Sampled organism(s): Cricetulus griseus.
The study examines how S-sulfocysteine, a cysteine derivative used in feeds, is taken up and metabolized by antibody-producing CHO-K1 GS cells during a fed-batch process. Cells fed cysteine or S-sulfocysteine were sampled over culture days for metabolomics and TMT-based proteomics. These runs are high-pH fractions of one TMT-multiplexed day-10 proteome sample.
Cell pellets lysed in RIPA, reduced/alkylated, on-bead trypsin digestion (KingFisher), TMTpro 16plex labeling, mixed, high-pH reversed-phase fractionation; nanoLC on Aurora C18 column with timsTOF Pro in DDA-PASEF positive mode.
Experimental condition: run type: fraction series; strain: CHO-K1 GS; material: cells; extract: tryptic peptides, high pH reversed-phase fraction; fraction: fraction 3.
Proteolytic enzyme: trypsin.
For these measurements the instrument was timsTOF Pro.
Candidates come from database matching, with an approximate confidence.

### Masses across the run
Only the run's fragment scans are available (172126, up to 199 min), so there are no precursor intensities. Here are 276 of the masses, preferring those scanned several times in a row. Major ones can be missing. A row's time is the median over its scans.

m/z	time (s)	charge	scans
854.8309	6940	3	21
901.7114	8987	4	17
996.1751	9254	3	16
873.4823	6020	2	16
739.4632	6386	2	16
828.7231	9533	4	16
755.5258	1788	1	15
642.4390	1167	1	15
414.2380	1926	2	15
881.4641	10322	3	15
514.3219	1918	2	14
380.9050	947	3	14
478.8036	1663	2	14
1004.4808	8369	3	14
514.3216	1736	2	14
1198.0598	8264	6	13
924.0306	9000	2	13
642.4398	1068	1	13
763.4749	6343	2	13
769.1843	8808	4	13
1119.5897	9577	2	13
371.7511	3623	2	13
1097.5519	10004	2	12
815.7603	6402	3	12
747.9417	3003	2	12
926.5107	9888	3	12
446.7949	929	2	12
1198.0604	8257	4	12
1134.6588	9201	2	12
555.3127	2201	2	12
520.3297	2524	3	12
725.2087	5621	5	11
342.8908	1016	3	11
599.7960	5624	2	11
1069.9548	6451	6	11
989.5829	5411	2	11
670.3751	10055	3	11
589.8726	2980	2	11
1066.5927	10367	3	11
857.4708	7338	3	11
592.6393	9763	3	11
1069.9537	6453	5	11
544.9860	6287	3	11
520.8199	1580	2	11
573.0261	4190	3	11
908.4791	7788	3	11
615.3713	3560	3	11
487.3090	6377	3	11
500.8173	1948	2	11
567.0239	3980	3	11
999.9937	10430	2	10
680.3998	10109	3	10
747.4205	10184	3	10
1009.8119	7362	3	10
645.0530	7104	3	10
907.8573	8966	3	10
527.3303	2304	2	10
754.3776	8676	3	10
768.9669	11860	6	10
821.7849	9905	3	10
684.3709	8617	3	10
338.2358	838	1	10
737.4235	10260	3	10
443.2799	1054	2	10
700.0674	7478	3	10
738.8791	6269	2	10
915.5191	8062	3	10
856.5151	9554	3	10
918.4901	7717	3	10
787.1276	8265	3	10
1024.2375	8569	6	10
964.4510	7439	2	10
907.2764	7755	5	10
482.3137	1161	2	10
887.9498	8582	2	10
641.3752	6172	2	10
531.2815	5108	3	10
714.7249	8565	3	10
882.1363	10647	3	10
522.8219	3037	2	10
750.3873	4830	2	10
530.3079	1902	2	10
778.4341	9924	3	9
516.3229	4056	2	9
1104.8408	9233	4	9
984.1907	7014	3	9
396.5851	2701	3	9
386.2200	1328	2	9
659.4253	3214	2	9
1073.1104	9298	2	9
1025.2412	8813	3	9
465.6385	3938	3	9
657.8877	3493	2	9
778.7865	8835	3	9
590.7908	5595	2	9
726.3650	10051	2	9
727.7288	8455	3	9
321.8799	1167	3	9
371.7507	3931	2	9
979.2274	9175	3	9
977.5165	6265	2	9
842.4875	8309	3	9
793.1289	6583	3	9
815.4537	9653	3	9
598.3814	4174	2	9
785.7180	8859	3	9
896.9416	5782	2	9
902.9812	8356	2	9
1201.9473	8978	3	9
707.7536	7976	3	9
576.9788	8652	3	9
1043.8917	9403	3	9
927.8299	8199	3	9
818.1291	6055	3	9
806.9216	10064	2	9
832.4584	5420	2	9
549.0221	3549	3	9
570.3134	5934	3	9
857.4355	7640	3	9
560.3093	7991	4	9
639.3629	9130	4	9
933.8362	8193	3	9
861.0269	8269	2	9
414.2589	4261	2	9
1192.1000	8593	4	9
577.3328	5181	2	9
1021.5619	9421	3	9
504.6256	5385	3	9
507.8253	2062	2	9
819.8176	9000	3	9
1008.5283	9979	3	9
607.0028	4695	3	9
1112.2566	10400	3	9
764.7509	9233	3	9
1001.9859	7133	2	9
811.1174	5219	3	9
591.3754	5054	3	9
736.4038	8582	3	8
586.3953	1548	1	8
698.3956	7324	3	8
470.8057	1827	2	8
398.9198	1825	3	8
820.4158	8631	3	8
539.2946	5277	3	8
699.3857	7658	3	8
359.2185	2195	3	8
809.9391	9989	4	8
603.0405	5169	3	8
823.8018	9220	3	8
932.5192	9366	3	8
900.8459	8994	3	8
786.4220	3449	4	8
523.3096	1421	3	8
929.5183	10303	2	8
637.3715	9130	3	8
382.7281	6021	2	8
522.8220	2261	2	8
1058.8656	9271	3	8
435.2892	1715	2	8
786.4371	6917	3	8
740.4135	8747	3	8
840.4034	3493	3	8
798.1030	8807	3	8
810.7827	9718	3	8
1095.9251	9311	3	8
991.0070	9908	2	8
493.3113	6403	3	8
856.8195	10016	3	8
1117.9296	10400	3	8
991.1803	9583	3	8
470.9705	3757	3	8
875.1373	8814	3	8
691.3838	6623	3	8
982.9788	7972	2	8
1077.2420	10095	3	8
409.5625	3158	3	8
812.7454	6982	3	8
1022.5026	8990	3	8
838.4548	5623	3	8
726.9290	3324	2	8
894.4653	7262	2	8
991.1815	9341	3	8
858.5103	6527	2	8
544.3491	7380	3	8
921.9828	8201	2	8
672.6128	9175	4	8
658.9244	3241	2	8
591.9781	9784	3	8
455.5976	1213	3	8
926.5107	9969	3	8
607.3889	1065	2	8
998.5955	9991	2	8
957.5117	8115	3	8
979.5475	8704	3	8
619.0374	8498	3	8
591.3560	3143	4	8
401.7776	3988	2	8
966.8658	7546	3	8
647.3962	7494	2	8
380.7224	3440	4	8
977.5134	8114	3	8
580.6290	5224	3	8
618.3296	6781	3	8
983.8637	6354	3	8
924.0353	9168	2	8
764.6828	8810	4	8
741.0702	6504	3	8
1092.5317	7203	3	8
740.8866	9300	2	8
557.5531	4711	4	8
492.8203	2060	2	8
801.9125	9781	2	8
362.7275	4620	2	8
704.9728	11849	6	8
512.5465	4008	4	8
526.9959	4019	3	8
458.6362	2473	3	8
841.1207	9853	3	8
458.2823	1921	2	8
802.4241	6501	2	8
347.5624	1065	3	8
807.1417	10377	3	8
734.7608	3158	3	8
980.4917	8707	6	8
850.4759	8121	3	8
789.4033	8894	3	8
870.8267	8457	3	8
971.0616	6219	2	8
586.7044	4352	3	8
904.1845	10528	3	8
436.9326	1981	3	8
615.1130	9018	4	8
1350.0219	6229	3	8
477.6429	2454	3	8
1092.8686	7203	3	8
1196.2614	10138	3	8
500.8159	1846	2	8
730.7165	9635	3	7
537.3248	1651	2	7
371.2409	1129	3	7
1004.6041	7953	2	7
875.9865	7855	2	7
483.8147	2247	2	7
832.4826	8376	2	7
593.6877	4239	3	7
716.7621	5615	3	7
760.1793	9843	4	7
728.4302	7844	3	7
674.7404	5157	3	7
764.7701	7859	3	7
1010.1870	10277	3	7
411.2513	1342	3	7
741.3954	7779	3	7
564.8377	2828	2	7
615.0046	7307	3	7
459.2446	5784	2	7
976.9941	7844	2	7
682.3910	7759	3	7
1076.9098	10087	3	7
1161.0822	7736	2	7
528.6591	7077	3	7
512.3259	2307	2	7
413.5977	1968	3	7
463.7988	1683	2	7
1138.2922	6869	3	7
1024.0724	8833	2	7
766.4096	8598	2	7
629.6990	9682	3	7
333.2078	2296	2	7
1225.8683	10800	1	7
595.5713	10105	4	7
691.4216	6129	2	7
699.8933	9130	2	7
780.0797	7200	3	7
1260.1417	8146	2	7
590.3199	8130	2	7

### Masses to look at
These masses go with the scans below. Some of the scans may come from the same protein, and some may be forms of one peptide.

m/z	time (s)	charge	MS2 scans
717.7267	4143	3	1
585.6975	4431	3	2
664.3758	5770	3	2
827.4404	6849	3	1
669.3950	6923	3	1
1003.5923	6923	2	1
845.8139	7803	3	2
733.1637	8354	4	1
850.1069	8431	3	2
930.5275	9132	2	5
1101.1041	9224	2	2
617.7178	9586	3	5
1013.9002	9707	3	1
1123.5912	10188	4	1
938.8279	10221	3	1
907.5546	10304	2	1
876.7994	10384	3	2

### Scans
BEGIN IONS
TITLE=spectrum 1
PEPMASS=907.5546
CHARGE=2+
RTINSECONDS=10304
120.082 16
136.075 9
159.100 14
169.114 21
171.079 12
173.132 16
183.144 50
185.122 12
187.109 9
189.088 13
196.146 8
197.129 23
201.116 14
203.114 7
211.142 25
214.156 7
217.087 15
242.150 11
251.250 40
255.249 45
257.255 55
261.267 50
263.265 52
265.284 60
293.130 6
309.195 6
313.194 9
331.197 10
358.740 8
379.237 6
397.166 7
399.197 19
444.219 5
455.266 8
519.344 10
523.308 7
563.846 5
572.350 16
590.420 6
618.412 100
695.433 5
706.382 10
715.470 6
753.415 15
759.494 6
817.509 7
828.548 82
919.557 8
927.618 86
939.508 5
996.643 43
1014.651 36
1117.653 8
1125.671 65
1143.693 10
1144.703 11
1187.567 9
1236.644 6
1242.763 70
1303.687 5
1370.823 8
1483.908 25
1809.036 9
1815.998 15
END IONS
Peptide call: [TMTpro]-ITVPLVSEVQIAQL
Probability correct: 0.99
Peaks accounted for: [(618.41, "b3"), (927.62, "b6"), (828.55, "b5"), (1242.76, "b9"), (1125.67, "b8-H2O"), (996.64, "b7-H2O"), (1014.65, "b7"), (211.14, "internal-PL"), (1483.91, "b11"), (197.13, "internal-VP"), (242.15, "y2-H2O"), (1144.70, "b8+i"), (331.20, "y3"), (1143.69, "b8"), (519.34, "b2"), (187.11, "internal-VS"), (1370.82, "b10"), (715.47, "b4"), (590.42, "a3")]

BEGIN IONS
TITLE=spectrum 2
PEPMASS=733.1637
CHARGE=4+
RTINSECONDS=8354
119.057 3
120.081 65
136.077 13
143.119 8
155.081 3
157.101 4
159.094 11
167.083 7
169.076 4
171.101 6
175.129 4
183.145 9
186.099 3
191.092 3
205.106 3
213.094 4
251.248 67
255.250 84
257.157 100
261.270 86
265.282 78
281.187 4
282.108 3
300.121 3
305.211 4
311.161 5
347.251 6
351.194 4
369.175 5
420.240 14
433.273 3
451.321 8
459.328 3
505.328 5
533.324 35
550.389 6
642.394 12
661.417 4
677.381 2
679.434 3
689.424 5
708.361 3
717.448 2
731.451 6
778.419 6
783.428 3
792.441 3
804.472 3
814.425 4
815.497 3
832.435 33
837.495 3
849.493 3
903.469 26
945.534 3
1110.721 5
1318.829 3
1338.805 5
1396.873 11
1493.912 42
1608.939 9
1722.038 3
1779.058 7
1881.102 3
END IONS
Peptide call: [TMTpro]-DIPSDAFTGLDPLGDK[TMTpro]EVK[TMTpro]
Probability correct: 0.99
Peaks accounted for: [(120.08, "immonium F"), (1493.91, "y8"), (533.32, "b2"), (832.44, "b5"), (903.47, "b6"), (420.24, "b1"), (642.39, "y6^2"), (1396.87, "y7"), (1608.94, "y9"), (451.32, "y1"), (1779.06, "y11"), (550.39, "y2"), (505.33, "a2"), (814.43, "b5-H2O"), (661.42, "y3-H2O"), (679.43, "y3"), (282.11, "internal-PSD-H2O"), (815.50, "internal-PLGDK[TMTpro]"), (1722.04, "y10"), (300.12, "internal-PSD"), (677.38, "internal-DK[TMTpro]E")]

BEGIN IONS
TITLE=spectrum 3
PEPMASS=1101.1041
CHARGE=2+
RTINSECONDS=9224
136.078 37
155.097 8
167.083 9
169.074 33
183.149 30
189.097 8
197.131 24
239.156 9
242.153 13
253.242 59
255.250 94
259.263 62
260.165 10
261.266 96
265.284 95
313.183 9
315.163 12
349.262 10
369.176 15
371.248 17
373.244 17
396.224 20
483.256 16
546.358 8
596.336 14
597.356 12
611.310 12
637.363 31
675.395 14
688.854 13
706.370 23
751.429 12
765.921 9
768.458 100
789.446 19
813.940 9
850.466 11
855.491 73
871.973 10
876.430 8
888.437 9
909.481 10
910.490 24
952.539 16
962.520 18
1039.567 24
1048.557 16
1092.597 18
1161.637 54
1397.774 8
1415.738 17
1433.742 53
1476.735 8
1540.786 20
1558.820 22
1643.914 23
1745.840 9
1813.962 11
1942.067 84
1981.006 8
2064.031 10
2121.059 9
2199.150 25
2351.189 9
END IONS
Peptide call: [TMTpro]-QLENGTTLGQSPLGQIQL
Probability correct: 0.98
Peaks accounted for: [(768.46, "y7"), (1942.07, "b16"), (855.49, "y8"), (1161.64, "b8"), (1433.74, "b11"), (637.36, "internal-PLGQIQ"), (1643.91, "b13"), (396.22, "internal-PLGQ"), (789.45, "b4"), (1092.60, "prec-NH3^2"), (373.24, "y3"), (1415.74, "b11-H2O"), (1048.56, "b7"), (675.40, "b3"), (751.43, "y7-NH3"), (260.17, "y2"), (546.36, "b2")]

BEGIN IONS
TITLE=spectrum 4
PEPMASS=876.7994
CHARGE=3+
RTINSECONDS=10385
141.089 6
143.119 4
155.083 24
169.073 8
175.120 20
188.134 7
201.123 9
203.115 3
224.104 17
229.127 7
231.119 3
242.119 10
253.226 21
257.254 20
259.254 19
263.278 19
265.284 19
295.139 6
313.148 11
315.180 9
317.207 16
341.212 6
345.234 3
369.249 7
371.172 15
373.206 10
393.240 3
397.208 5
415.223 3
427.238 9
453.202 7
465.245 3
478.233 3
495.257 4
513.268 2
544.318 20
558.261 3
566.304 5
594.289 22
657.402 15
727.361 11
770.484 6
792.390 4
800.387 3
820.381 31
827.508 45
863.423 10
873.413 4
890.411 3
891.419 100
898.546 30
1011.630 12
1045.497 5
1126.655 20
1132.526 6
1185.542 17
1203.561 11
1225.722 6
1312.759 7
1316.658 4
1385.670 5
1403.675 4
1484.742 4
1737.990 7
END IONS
Peptide call: [TMTpro]-C[Carbamidomethyl]EPEAPGSALSVDLAGLLGQLAR
Probability correct: 0.99
Peaks accounted for: [(891.42, "b5"), (827.51, "y8"), (820.38, "b4"), (898.55, "y9"), (155.08, "internal-PG"), (594.29, "b2"), (1126.66, "y11"), (544.32, "y5"), (175.12, "y1"), (1185.54, "b9-H2O"), (657.40, "y6"), (1011.63, "y10"), (313.15, "internal-APGS"), (1203.56, "b9"), (863.42, "a5"), (201.12, "internal-LS"), (1737.99, "y18"), (229.13, "y2-NH3"), (1312.76, "y13"), (770.48, "y7"), (1225.72, "y12"), (1132.53, "b8"), (1385.67, "b11-H2O"), (1045.50, "b7"), (873.41, "b5-H2O"), (792.39, "a4"), (1316.66, "b10"), (1484.74, "b12-H2O"), (1403.68, "b11"), (465.25, "b1"), (513.27, "internal-PGSALS")]

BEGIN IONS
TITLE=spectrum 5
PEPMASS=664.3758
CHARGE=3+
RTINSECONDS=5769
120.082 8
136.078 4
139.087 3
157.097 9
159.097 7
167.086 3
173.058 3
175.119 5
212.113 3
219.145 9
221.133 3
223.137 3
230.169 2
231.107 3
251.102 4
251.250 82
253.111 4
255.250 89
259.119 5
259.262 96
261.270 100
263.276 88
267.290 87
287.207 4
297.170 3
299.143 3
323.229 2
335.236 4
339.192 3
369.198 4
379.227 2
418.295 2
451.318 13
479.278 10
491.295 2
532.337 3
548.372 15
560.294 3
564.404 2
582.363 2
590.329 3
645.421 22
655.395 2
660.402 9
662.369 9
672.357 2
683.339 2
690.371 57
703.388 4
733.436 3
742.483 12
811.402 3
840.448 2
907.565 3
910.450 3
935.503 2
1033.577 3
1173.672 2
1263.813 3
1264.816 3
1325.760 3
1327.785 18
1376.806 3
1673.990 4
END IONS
Peptide call: [TMTpro]-SSPNPFVESPPPK[TMTpro]
Probability correct: 0.99
Peaks accounted for: [(690.37, "b4"), (645.42, "y3"), (548.37, "y2"), (451.32, "y1"), (742.48, "y4"), (479.28, "b2"), (120.08, "immonium F"), (1033.58, "b7"), (672.36, "b4-H2O")]

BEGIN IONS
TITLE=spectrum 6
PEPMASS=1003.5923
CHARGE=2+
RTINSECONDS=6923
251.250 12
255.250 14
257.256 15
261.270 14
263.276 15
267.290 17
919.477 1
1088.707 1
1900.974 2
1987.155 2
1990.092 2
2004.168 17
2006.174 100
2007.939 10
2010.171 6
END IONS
Peptide call: [TMTpro]-TGQQAEPLVVDLK[TMTpro]
Probability correct: 0.60
Runners-up: another sequence or form (confidence 0.40)
Peaks accounted for: [(2006.17, "prec"), (919.48, "b6")]

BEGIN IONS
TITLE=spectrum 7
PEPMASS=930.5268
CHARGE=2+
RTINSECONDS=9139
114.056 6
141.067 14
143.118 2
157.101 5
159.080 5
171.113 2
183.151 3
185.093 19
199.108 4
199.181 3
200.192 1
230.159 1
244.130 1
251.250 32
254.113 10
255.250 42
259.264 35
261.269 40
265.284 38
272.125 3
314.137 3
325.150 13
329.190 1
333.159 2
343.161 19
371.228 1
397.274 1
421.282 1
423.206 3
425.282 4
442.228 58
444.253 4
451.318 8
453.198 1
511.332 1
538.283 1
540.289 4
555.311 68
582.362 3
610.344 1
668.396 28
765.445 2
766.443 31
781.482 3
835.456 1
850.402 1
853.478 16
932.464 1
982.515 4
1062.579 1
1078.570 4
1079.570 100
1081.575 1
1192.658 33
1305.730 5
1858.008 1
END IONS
Peptide call: [Acetyl]-AASAVLILPESPSMK[TMTpro]
Probability correct: 0.99
Peaks accounted for: [(1079.57, "y7"), (555.31, "b6"), (442.23, "b5"), (1192.66, "y8"), (766.44, "y4"), (668.40, "b7"), (343.16, "b4"), (185.09, "b2"), (853.48, "y5"), (325.15, "b4-H2O"), (254.11, "b3-H2O"), (451.32, "y1"), (114.06, "b1"), (1305.73, "y9"), (540.29, "y7^2"), (982.52, "y6"), (781.48, "b8"), (314.14, "internal-PES"), (582.36, "y2"), (272.13, "b3"), (171.11, "internal-AV"), (143.12, "internal-AV-CO"), (244.13, "a3"), (835.46, "y5-H2O"), (371.23, "internal-SAVL")]

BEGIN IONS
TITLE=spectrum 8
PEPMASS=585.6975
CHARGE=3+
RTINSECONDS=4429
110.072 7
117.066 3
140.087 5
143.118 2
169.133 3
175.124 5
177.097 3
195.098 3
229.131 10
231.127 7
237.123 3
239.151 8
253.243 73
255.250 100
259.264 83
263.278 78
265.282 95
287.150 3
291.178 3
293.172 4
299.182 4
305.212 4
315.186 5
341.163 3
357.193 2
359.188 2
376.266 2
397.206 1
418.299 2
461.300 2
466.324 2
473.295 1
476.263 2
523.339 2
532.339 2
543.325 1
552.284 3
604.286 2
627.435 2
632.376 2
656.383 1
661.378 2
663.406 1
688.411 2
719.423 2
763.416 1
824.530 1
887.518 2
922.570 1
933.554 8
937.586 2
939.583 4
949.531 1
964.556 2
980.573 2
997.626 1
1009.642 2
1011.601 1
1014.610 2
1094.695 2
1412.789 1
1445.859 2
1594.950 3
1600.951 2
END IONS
Peptide call: [TMTpro]-INEPPK[TMTpro]PVPR
Probability correct: 0.85
Runners-up: another sequence or form (confidence 0.15)
Peaks accounted for: [(305.21, "whole tag"), (532.34, "b2"), (661.38, "b3"), (1094.70, "y7"), (418.30, "b1")]

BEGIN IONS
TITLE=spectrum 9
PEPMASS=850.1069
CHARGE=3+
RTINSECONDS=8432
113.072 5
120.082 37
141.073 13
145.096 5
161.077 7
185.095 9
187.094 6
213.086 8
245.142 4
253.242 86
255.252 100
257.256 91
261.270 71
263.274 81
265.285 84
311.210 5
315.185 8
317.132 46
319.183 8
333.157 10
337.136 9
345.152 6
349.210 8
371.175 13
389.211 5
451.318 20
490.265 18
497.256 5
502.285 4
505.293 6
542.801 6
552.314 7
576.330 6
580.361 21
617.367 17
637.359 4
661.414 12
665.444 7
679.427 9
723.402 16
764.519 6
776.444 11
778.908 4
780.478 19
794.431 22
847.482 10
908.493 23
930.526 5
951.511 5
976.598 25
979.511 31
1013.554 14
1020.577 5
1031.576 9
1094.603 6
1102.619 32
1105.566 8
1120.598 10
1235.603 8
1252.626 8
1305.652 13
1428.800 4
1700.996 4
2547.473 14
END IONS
Peptide call: [TMTpro]-AEAFANAWSAMGQETVEK[TMTpro]
Probability correct: 0.99
Peaks accounted for: [(120.08, "immonium F"), (979.51, "b7"), (908.49, "b6"), (794.43, "b5"), (580.36, "y2"), (451.32, "y1"), (780.48, "y4"), (723.40, "b4"), (1305.65, "b10-H2O"), (661.41, "y3-H2O"), (333.16, "internal-FAN"), (679.43, "y3"), (1252.63, "b9"), (1235.60, "b9-NH3"), (345.15, "internal-AWS"), (576.33, "b3"), (505.29, "b2"), (1094.60, "y7")]
Looks chimeric with: [TMTpro]-VSGIDATTALNVGAPDVTLK[TMTpro] [z=3] - y4 764.52, b5 776.44, b6 847.48, y6 976.60

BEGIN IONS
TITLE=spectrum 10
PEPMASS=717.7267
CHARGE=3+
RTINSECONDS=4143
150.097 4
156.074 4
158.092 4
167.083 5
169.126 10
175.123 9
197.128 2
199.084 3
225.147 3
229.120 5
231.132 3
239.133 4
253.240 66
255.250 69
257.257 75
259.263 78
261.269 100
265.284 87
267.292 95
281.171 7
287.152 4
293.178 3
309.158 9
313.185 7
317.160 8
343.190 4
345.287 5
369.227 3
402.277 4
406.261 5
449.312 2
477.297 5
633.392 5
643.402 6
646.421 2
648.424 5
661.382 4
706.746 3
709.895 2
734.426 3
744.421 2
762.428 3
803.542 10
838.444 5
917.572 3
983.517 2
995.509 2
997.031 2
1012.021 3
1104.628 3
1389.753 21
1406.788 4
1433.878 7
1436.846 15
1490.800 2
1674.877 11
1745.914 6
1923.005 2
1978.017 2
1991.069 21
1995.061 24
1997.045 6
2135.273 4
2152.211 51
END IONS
Peptide call: [TMTpro]-TAPSTPGMGEDK[TMTpro]PVR
Probability correct: 0.80
Runners-up: another sequence or form (confidence 0.20)
Peaks accounted for: [(1389.75, "y10"), (1674.88, "y13"), (803.54, "y4"), (1745.91, "y14"), (477.30, "b2"), (406.26, "b1"), (633.39, "a4"), (402.28, "y4^2"), (158.09, "y1-NH3"), (661.38, "b4"), (1104.63, "y7"), (762.43, "b5"), (744.42, "b5-H2O"), (1490.80, "y11")]

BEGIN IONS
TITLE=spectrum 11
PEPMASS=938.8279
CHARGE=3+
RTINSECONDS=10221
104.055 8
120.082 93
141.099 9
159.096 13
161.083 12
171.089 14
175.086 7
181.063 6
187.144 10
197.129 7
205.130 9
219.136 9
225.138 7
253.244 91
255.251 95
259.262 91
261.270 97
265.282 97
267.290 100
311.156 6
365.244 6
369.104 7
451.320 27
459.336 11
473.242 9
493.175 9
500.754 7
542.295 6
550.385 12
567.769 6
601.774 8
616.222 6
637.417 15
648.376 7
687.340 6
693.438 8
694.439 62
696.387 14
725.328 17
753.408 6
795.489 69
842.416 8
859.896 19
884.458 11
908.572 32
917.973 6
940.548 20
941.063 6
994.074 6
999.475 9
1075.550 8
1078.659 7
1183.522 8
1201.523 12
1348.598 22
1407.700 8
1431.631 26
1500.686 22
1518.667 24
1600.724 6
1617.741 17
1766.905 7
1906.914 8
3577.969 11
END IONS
Peptide call: [TMTpro]-YLDGMDSDFTSVTGLLTGSVK[TMTpro]
Probability correct: 0.99
Peaks accounted for: [(120.08, "immonium F"), (795.49, "y5"), (694.44, "y4"), (908.57, "y6"), (451.32, "y1"), (1431.63, "b10-H2O"), (1518.67, "b11-H2O"), (1348.60, "b9"), (1617.74, "b12-H2O"), (637.42, "y3"), (696.39, "b3"), (550.39, "y2"), (1201.52, "b8"), (884.46, "b5"), (999.48, "b6"), (104.06, "immonium M"), (1183.52, "b8-H2O"), (1906.91, "b15"), (1078.66, "y8"), (753.41, "b4")]

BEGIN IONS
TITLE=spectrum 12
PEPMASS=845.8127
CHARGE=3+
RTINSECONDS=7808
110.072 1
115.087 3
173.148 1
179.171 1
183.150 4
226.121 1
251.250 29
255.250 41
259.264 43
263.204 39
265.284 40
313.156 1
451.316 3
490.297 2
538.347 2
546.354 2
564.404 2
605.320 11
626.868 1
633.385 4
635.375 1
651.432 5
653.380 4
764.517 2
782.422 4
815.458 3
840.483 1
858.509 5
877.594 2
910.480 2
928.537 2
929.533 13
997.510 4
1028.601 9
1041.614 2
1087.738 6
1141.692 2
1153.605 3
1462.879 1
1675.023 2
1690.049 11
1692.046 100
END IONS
Peptide call: [TMTpro]-LQSPQAVLQLGVSQEDSK[TMTpro]
Probability correct: 0.90
Peaks accounted for: [(929.53, "b6"), (1028.60, "b7"), (858.51, "b5"), (633.39, "b3"), (997.51, "y6"), (653.38, "y3"), (782.42, "y4"), (451.32, "y1"), (1153.61, "y8"), (546.35, "b2"), (910.48, "y5"), (1141.69, "b8"), (538.35, "y2"), (635.38, "y3-H2O"), (840.48, "b5-H2O")]

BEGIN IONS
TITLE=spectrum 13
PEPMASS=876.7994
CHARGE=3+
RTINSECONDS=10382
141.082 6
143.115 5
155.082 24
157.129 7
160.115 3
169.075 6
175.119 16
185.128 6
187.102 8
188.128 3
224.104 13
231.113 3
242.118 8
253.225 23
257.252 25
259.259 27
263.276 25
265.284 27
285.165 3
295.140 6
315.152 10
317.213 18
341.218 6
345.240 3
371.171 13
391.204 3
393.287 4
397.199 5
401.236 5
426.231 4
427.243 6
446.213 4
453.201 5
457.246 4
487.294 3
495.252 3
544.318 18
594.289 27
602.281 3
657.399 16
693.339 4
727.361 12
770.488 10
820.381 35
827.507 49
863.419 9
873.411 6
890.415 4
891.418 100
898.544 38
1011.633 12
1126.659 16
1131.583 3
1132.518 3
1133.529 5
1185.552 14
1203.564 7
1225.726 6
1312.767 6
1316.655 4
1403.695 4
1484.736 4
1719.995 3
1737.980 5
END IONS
Same precursor as scan 4 and at about the same time. Recurring here: scan 4's y7, y8, y9, y10, y11, y12, y13 and y18.
Peptide call: [TMTpro]-C[Carbamidomethyl]EPEAPGSALSVDLAGLLGQLAR
Probability correct: 0.99
Peaks accounted for: [(891.42, "b5"), (827.51, "y8"), (898.54, "y9"), (820.38, "b4"), (594.29, "b2"), (155.08, "internal-PG"), (544.32, "y5"), (1126.66, "y11"), (657.40, "y6"), (175.12, "y1"), (1185.55, "b9-H2O"), (1011.63, "y10"), (770.49, "y7"), (863.42, "a5"), (1203.56, "b9"), (1312.77, "y13"), (1225.73, "y12"), (341.22, "internal-GLLG"), (185.13, "internal-AL"), (873.41, "b5-H2O"), (1737.98, "y18"), (1484.74, "b12-H2O"), (1316.66, "b10"), (1403.70, "b11"), (426.23, "internal-PGSAL"), (1720.00, "y18-H2O"), (487.29, "y4"), (1132.52, "b8")]

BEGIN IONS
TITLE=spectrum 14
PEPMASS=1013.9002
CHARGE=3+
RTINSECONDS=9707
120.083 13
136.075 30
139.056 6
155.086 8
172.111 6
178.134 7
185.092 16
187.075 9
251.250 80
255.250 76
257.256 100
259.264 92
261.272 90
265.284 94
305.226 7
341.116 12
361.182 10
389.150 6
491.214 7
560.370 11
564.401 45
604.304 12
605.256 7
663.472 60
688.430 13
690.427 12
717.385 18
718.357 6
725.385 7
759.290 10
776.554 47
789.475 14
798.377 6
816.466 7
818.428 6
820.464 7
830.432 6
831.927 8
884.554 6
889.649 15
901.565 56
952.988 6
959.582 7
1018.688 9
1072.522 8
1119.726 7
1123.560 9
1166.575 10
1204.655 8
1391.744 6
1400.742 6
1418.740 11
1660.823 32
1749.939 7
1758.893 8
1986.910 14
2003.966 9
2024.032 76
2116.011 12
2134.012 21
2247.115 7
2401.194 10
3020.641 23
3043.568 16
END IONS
Peptide call: [TMTpro]-AALQTIGEDQSQNPYTELLVLK[TMTpro]
Probability correct: 0.99
Peaks accounted for: [(663.47, "y3"), (776.55, "y4"), (564.40, "y2"), (1660.82, "b13"), (136.08, "immonium Y"), (2134.01, "b17-NH3"), (889.65, "y5"), (789.48, "b5"), (688.43, "b4"), (690.43, "y9^2"), (560.37, "b3"), (1418.74, "b11"), (1018.69, "y6"), (1119.73, "y7"), (491.21, "internal-PYTE"), (2247.12, "b18-NH3"), (959.58, "b7"), (1400.74, "b11-H2O"), (884.55, "b6-H2O")]

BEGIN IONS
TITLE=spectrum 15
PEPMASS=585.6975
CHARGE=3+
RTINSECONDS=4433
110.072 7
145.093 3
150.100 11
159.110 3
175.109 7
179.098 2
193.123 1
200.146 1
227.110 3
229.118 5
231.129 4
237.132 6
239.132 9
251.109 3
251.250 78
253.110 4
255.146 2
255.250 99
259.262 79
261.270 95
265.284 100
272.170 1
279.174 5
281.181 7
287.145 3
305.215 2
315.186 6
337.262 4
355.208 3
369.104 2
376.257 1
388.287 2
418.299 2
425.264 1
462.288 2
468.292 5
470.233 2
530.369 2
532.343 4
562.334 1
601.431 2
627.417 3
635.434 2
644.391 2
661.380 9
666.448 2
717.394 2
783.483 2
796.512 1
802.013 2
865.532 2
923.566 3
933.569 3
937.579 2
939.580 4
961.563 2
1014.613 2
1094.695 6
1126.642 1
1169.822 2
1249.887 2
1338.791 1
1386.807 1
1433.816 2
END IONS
Same precursor as scan 8 and at about the same time. Recurring here: that scan's b1, b2, b3 and y7.
Peptide call: [TMTpro]-INEPPK[TMTpro]PVPR
Probability correct: 0.90
Peaks accounted for: [(661.38, "b3"), (1094.70, "y7"), (468.29, "y4"), (532.34, "b2"), (418.30, "b1"), (305.22, "whole tag"), (644.39, "b6^2"), (255.15, "y2-NH3"), (272.17, "y2")]

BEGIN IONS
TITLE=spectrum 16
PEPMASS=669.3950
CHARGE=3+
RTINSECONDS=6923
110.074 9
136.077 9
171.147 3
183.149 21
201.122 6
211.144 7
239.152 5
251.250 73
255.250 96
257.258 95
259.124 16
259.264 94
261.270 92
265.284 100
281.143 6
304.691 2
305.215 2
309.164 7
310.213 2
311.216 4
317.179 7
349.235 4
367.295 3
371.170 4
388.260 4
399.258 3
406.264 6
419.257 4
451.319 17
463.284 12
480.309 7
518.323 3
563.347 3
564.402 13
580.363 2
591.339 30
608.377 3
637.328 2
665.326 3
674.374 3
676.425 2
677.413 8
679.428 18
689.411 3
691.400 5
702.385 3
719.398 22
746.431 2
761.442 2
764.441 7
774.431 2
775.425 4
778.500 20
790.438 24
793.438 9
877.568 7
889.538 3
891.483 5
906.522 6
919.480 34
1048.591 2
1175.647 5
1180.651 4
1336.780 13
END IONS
Peptide call: [TMTpro]-TGQQAEPLVVDLK[TMTpro]
Probability correct: 0.99
Peaks accounted for: [(919.48, "b6"), (591.34, "b3"), (790.44, "b5"), (719.40, "b4"), (778.50, "y4"), (679.43, "y3"), (451.32, "y1"), (564.40, "y2"), (463.28, "b2"), (877.57, "y5"), (406.26, "b1"), (891.48, "a6"), (563.35, "a3"), (310.21, "internal-PLV"), (305.22, "whole tag")]

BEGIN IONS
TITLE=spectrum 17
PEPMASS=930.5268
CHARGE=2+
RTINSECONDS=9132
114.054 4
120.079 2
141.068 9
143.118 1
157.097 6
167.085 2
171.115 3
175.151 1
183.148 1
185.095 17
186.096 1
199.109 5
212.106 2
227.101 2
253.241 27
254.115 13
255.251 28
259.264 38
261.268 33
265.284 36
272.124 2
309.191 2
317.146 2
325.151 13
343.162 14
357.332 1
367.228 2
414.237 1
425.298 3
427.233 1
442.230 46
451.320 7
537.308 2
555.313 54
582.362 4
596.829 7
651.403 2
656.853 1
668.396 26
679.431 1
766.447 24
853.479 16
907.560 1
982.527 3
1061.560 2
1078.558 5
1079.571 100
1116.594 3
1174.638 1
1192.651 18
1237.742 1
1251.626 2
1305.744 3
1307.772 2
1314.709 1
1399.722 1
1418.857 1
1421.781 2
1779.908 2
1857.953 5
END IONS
Same precursor as scan 7 and at about the same time. The peaks in common include scan 7's y1, y2, y4, y5, y6, y7, y8 and y9.
Peptide call: [Acetyl]-AASAVLILPESPSMK[TMTpro]
Probability correct: 0.99
Peaks accounted for: [(1079.57, "y7"), (555.31, "b6"), (442.23, "b5"), (668.40, "b7"), (766.45, "y4"), (1192.65, "y8"), (185.10, "b2"), (853.48, "y5"), (343.16, "b4"), (325.15, "b4-H2O"), (254.12, "b3-H2O"), (451.32, "y1"), (596.83, "y8^2"), (157.10, "a2"), (199.11, "internal-PE-CO"), (114.05, "b1"), (582.36, "y2"), (982.53, "y6"), (1305.74, "y9"), (227.10, "internal-PE"), (537.31, "b6-H2O"), (272.12, "b3"), (1061.56, "y7-H2O"), (186.10, "b2+i"), (1174.64, "y8-H2O"), (414.24, "a5")]

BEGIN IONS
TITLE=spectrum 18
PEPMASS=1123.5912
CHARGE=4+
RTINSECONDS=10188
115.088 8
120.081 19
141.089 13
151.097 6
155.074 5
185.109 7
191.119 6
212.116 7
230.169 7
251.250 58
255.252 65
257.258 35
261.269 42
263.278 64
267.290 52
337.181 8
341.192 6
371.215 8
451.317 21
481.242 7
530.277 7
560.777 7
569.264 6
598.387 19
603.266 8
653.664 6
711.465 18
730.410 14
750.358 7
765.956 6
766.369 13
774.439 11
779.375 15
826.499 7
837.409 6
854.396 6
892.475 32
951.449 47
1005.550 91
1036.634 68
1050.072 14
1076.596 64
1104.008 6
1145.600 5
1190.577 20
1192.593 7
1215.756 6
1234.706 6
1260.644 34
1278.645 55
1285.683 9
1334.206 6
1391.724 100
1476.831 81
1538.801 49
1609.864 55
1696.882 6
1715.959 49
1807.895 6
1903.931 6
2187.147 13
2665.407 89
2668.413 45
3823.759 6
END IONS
Peptide call: [TMTpro]-SSANDLLASDIFASEPPGQTSPTGQPAAPQTNPLDLFK[TMTpro]
Probability correct: 0.90
Peaks accounted for: [(1391.72, "b11"), (1005.55, "b7"), (1476.83, "y10"), (1036.63, "y6"), (1076.60, "b8"), (1278.65, "b10"), (1715.96, "y13"), (1538.80, "b12"), (1260.64, "b10-H2O"), (892.48, "b6"), (451.32, "y1"), (120.08, "immonium F"), (598.39, "y2"), (711.47, "y3"), (779.38, "b5"), (730.41, "y10-NH3^2"), (1050.07, "y17^2"), (774.44, "y11^2"), (481.24, "internal-PPGQT"), (826.50, "y4"), (1807.90, "b15-H2O"), (1696.88, "b14"), (1234.71, "y8-NH3"), (1145.60, "b9-H2O")]

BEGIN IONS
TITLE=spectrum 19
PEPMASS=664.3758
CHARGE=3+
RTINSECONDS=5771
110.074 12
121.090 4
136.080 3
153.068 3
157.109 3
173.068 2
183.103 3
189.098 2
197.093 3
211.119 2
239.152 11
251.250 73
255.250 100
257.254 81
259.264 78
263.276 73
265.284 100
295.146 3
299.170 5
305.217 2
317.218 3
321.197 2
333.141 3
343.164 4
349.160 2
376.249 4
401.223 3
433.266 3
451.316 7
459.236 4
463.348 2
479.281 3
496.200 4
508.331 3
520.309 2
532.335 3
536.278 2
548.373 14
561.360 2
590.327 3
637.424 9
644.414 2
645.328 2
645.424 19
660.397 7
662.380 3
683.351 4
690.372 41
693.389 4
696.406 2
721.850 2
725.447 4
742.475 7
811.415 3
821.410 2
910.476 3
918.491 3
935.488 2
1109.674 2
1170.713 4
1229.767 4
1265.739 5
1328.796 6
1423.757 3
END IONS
The same precursor as scan 5 and at about the same time. Shared peaks include that scan's b2, b4, y1, y2, y3 and y4.
Peptide call: [TMTpro]-SSPNPFVESPPPK[TMTpro]
Probability correct: 0.90
Peaks accounted for: [(690.37, "b4"), (645.42, "y3"), (548.37, "y2"), (742.48, "y4"), (451.32, "y1"), (725.45, "y4-NH3"), (662.38, "a4"), (479.28, "b2"), (520.31, "y7-H2O^2")]

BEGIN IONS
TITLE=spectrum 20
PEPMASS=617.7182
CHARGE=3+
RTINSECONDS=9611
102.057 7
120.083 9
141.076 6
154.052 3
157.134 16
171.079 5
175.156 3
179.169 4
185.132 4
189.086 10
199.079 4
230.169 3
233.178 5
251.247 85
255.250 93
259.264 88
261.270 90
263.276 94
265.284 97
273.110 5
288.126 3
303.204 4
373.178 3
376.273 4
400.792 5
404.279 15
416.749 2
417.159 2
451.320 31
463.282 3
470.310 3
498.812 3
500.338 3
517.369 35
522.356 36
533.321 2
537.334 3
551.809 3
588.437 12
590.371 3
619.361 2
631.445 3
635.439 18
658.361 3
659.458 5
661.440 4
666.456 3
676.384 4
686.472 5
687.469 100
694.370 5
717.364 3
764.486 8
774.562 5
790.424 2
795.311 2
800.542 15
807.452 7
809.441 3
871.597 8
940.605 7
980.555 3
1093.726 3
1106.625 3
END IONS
Peptide call: [TMTpro]-VLVALASEELAK[TMTpro]
Probability correct: 0.99
Peaks accounted for: [(687.47, "b4"), (522.36, "y2"), (517.37, "b2"), (451.32, "y1"), (635.44, "y3"), (404.28, "b1"), (800.54, "b5"), (588.44, "a3"), (871.60, "b6"), (764.49, "y4"), (940.61, "b7-H2O"), (980.56, "y6"), (417.16, "internal-ASEE")]

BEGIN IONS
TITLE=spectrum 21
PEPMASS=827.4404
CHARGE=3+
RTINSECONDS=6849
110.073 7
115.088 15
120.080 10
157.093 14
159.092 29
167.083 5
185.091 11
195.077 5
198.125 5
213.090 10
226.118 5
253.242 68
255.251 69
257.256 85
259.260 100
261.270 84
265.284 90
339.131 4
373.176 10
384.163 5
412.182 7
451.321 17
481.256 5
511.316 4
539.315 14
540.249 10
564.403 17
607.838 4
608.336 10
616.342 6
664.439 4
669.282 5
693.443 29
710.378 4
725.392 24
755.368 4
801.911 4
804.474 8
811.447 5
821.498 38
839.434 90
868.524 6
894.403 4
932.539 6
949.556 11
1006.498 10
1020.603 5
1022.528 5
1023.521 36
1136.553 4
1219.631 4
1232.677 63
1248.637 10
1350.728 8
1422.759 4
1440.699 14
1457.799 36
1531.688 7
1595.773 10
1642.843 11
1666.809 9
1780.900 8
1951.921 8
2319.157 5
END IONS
Peptide call: [TMTpro]-SFWNPSPQPDAQQEIK[TMTpro]
Probability correct: 0.99
Peaks accounted for: [(839.43, "b4"), (1232.68, "y8"), (821.50, "y4"), (1457.80, "y10"), (1023.52, "b6"), (159.09, "immonium W"), (693.44, "y3"), (725.39, "b3"), (451.32, "y1"), (564.40, "y2"), (539.32, "b2"), (949.56, "y5"), (608.34, "y8-NH3^2"), (1248.64, "b8"), (120.08, "immonium F"), (1006.50, "b6-NH3"), (804.47, "y4-NH3"), (412.18, "internal-QPDA"), (932.54, "y5-NH3"), (1020.60, "y6"), (669.28, "internal-PDAQQE"), (607.84, "y8-H2O^2"), (511.32, "a2")]

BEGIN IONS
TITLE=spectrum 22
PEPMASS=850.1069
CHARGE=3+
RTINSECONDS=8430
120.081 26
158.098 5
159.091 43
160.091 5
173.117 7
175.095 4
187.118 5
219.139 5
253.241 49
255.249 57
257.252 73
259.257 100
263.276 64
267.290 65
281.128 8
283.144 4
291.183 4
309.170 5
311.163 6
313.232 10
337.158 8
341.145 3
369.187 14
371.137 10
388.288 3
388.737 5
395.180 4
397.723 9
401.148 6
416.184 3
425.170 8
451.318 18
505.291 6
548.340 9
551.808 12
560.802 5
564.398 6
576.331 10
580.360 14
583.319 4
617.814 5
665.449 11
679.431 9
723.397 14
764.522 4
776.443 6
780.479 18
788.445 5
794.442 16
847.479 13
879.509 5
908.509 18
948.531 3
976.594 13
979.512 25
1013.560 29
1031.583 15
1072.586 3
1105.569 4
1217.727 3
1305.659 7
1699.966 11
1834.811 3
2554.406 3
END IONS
The same precursor as scan 9 and at about the same time. Recurring here: scan 9's b3, b4, b5, b7, y1, y2, y3 and y4.
Peptide call: [TMTpro]-AEAFANAWSAMGQETVEK[TMTpro]
Probability correct: 0.99
Peaks accounted for: [(159.09, "immonium W"), (120.08, "immonium F"), (979.51, "b7"), (780.48, "y4"), (451.32, "y1"), (794.44, "b5"), (723.40, "b4"), (580.36, "y2"), (576.33, "b3"), (679.43, "y3"), (548.34, "a3"), (1305.66, "b10-H2O"), (505.29, "b2")]
Looks chimeric with: [TMTpro]-VSGIDATTALNVGAPDVTLK[TMTpro] [z=3] - y2 564.40, y3 665.45, y4 764.52, b5 776.44, b6 847.48, b7 948.53, y6 976.59

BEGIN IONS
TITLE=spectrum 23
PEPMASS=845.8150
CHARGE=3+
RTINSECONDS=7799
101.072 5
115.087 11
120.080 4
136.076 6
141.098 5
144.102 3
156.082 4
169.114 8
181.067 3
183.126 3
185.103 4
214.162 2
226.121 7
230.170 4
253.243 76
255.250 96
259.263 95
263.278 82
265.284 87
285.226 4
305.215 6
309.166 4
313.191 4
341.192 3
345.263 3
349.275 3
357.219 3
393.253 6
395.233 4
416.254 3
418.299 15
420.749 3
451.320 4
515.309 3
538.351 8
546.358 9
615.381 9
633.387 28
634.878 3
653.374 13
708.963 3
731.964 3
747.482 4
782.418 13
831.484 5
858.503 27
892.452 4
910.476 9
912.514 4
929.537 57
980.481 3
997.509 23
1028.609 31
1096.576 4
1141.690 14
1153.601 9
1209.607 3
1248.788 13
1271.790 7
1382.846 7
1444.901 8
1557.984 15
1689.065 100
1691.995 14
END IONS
Same precursor as scan 12 and at about the same time. The peaks in common include scan 12's b8, y1, y2, y3, y4, y5, y6 and y8.
Peptide call: [TMTpro]-LQSPQAVLQLGVSQEDSK[TMTpro]
Probability correct: 0.99
Peaks accounted for: [(929.54, "b6"), (1028.61, "b7"), (633.39, "b3"), (858.50, "b5"), (997.51, "y6"), (418.30, "b1"), (1141.69, "b8"), (653.37, "y3"), (782.42, "y4"), (615.38, "b3-H2O"), (1153.60, "y8"), (546.36, "b2"), (910.48, "y5"), (538.35, "y2"), (1382.85, "b10"), (305.22, "whole tag"), (101.07, "immonium Q"), (1096.58, "y7"), (451.32, "y1"), (912.51, "b6-NH3"), (980.48, "y6-NH3")]

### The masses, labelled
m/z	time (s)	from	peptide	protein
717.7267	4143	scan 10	[TMTpro]-TAPSTPGMGEDK[TMTpro]PVR (uncertain)	Esyt2, if the peptide is right
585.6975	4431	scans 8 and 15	[TMTpro]-INEPPK[TMTpro]PVPR	Dab2
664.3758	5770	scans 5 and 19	[TMTpro]-SSPNPFVESPPPK[TMTpro]	Dab2
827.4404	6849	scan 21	[TMTpro]-SFWNPSPQPDAQQEIK[TMTpro]	Wdr41
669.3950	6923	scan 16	[TMTpro]-TGQQAEPLVVDLK[TMTpro]	Dab2
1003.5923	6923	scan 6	[TMTpro]-TGQQAEPLVVDLK[TMTpro] (uncertain)	Dab2, if the peptide is right
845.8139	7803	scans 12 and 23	[TMTpro]-LQSPQAVLQLGVSQEDSK[TMTpro]	Commd10
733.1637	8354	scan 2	[TMTpro]-DIPSDAFTGLDPLGDK[TMTpro]EVK[TMTpro]	Dab2
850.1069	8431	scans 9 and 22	[TMTpro]-AEAFANAWSAMGQETVEK[TMTpro]	Commd10
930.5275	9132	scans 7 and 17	[Acetyl]-AASAVLILPESPSMK[TMTpro]	Commd10
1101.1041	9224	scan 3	[TMTpro]-QLENGTTLGQSPLGQIQL	Esyt2
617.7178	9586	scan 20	[TMTpro]-VLVALASEELAK[TMTpro]	Esyt2
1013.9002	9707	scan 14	[TMTpro]-AALQTIGEDQSQNPYTELLVLK[TMTpro]	Wdr41
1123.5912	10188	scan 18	[TMTpro]-SSANDLLASDIFASEPPGQTSPTGQPAAPQTNPLDLFK[TMTpro]	Dab2
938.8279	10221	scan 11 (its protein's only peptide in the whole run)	[TMTpro]-YLDGMDSDFTSVTGLLTGSVK[TMTpro]	BET1-like protein (A0A098KXC7) (rests on one peptide)
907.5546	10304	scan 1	[TMTpro]-ITVPLVSEVQIAQL	Esyt2
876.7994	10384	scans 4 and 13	[TMTpro]-C[Carbamidomethyl]EPEAPGSALSVDLAGLLGQLAR	Esyt2

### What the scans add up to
- Scans 1, 3, 4, 13 and 20: 4 peptides of Extended synaptotagmin-2 (Esyt2, A0A9J7G002). These scans cover residues 22-44, 291-304, 719-736 and 835-846 of its 865 residues. Scan 10 may belong here too.
- Scans 2, 5, 8, 15, 16, 18 and 19: 5 peptides of Disabled 2, mitogen-responsive phosphoprotein (Dab2, A0A8C2MQT1). These scans cover residues 151-163, 393-405, 449-486, 627-645 and 707-716 of its 765 residues. Scan 6 may belong here too.
- Scans 7, 9, 12, 17, 22 and 23: 3 peptides of COMM domain containing 10 (Commd10, A0A8C2MEN7). These scans cover residues 2-16, 106-123 and 153-170 of its 202 residues.
- Scans 14 and 21: 2 peptides of WD repeat-containing protein 41 (Wdr41, A0A8C2LP52). These scans cover residues 19-40 and 261-276 of its 459 residues.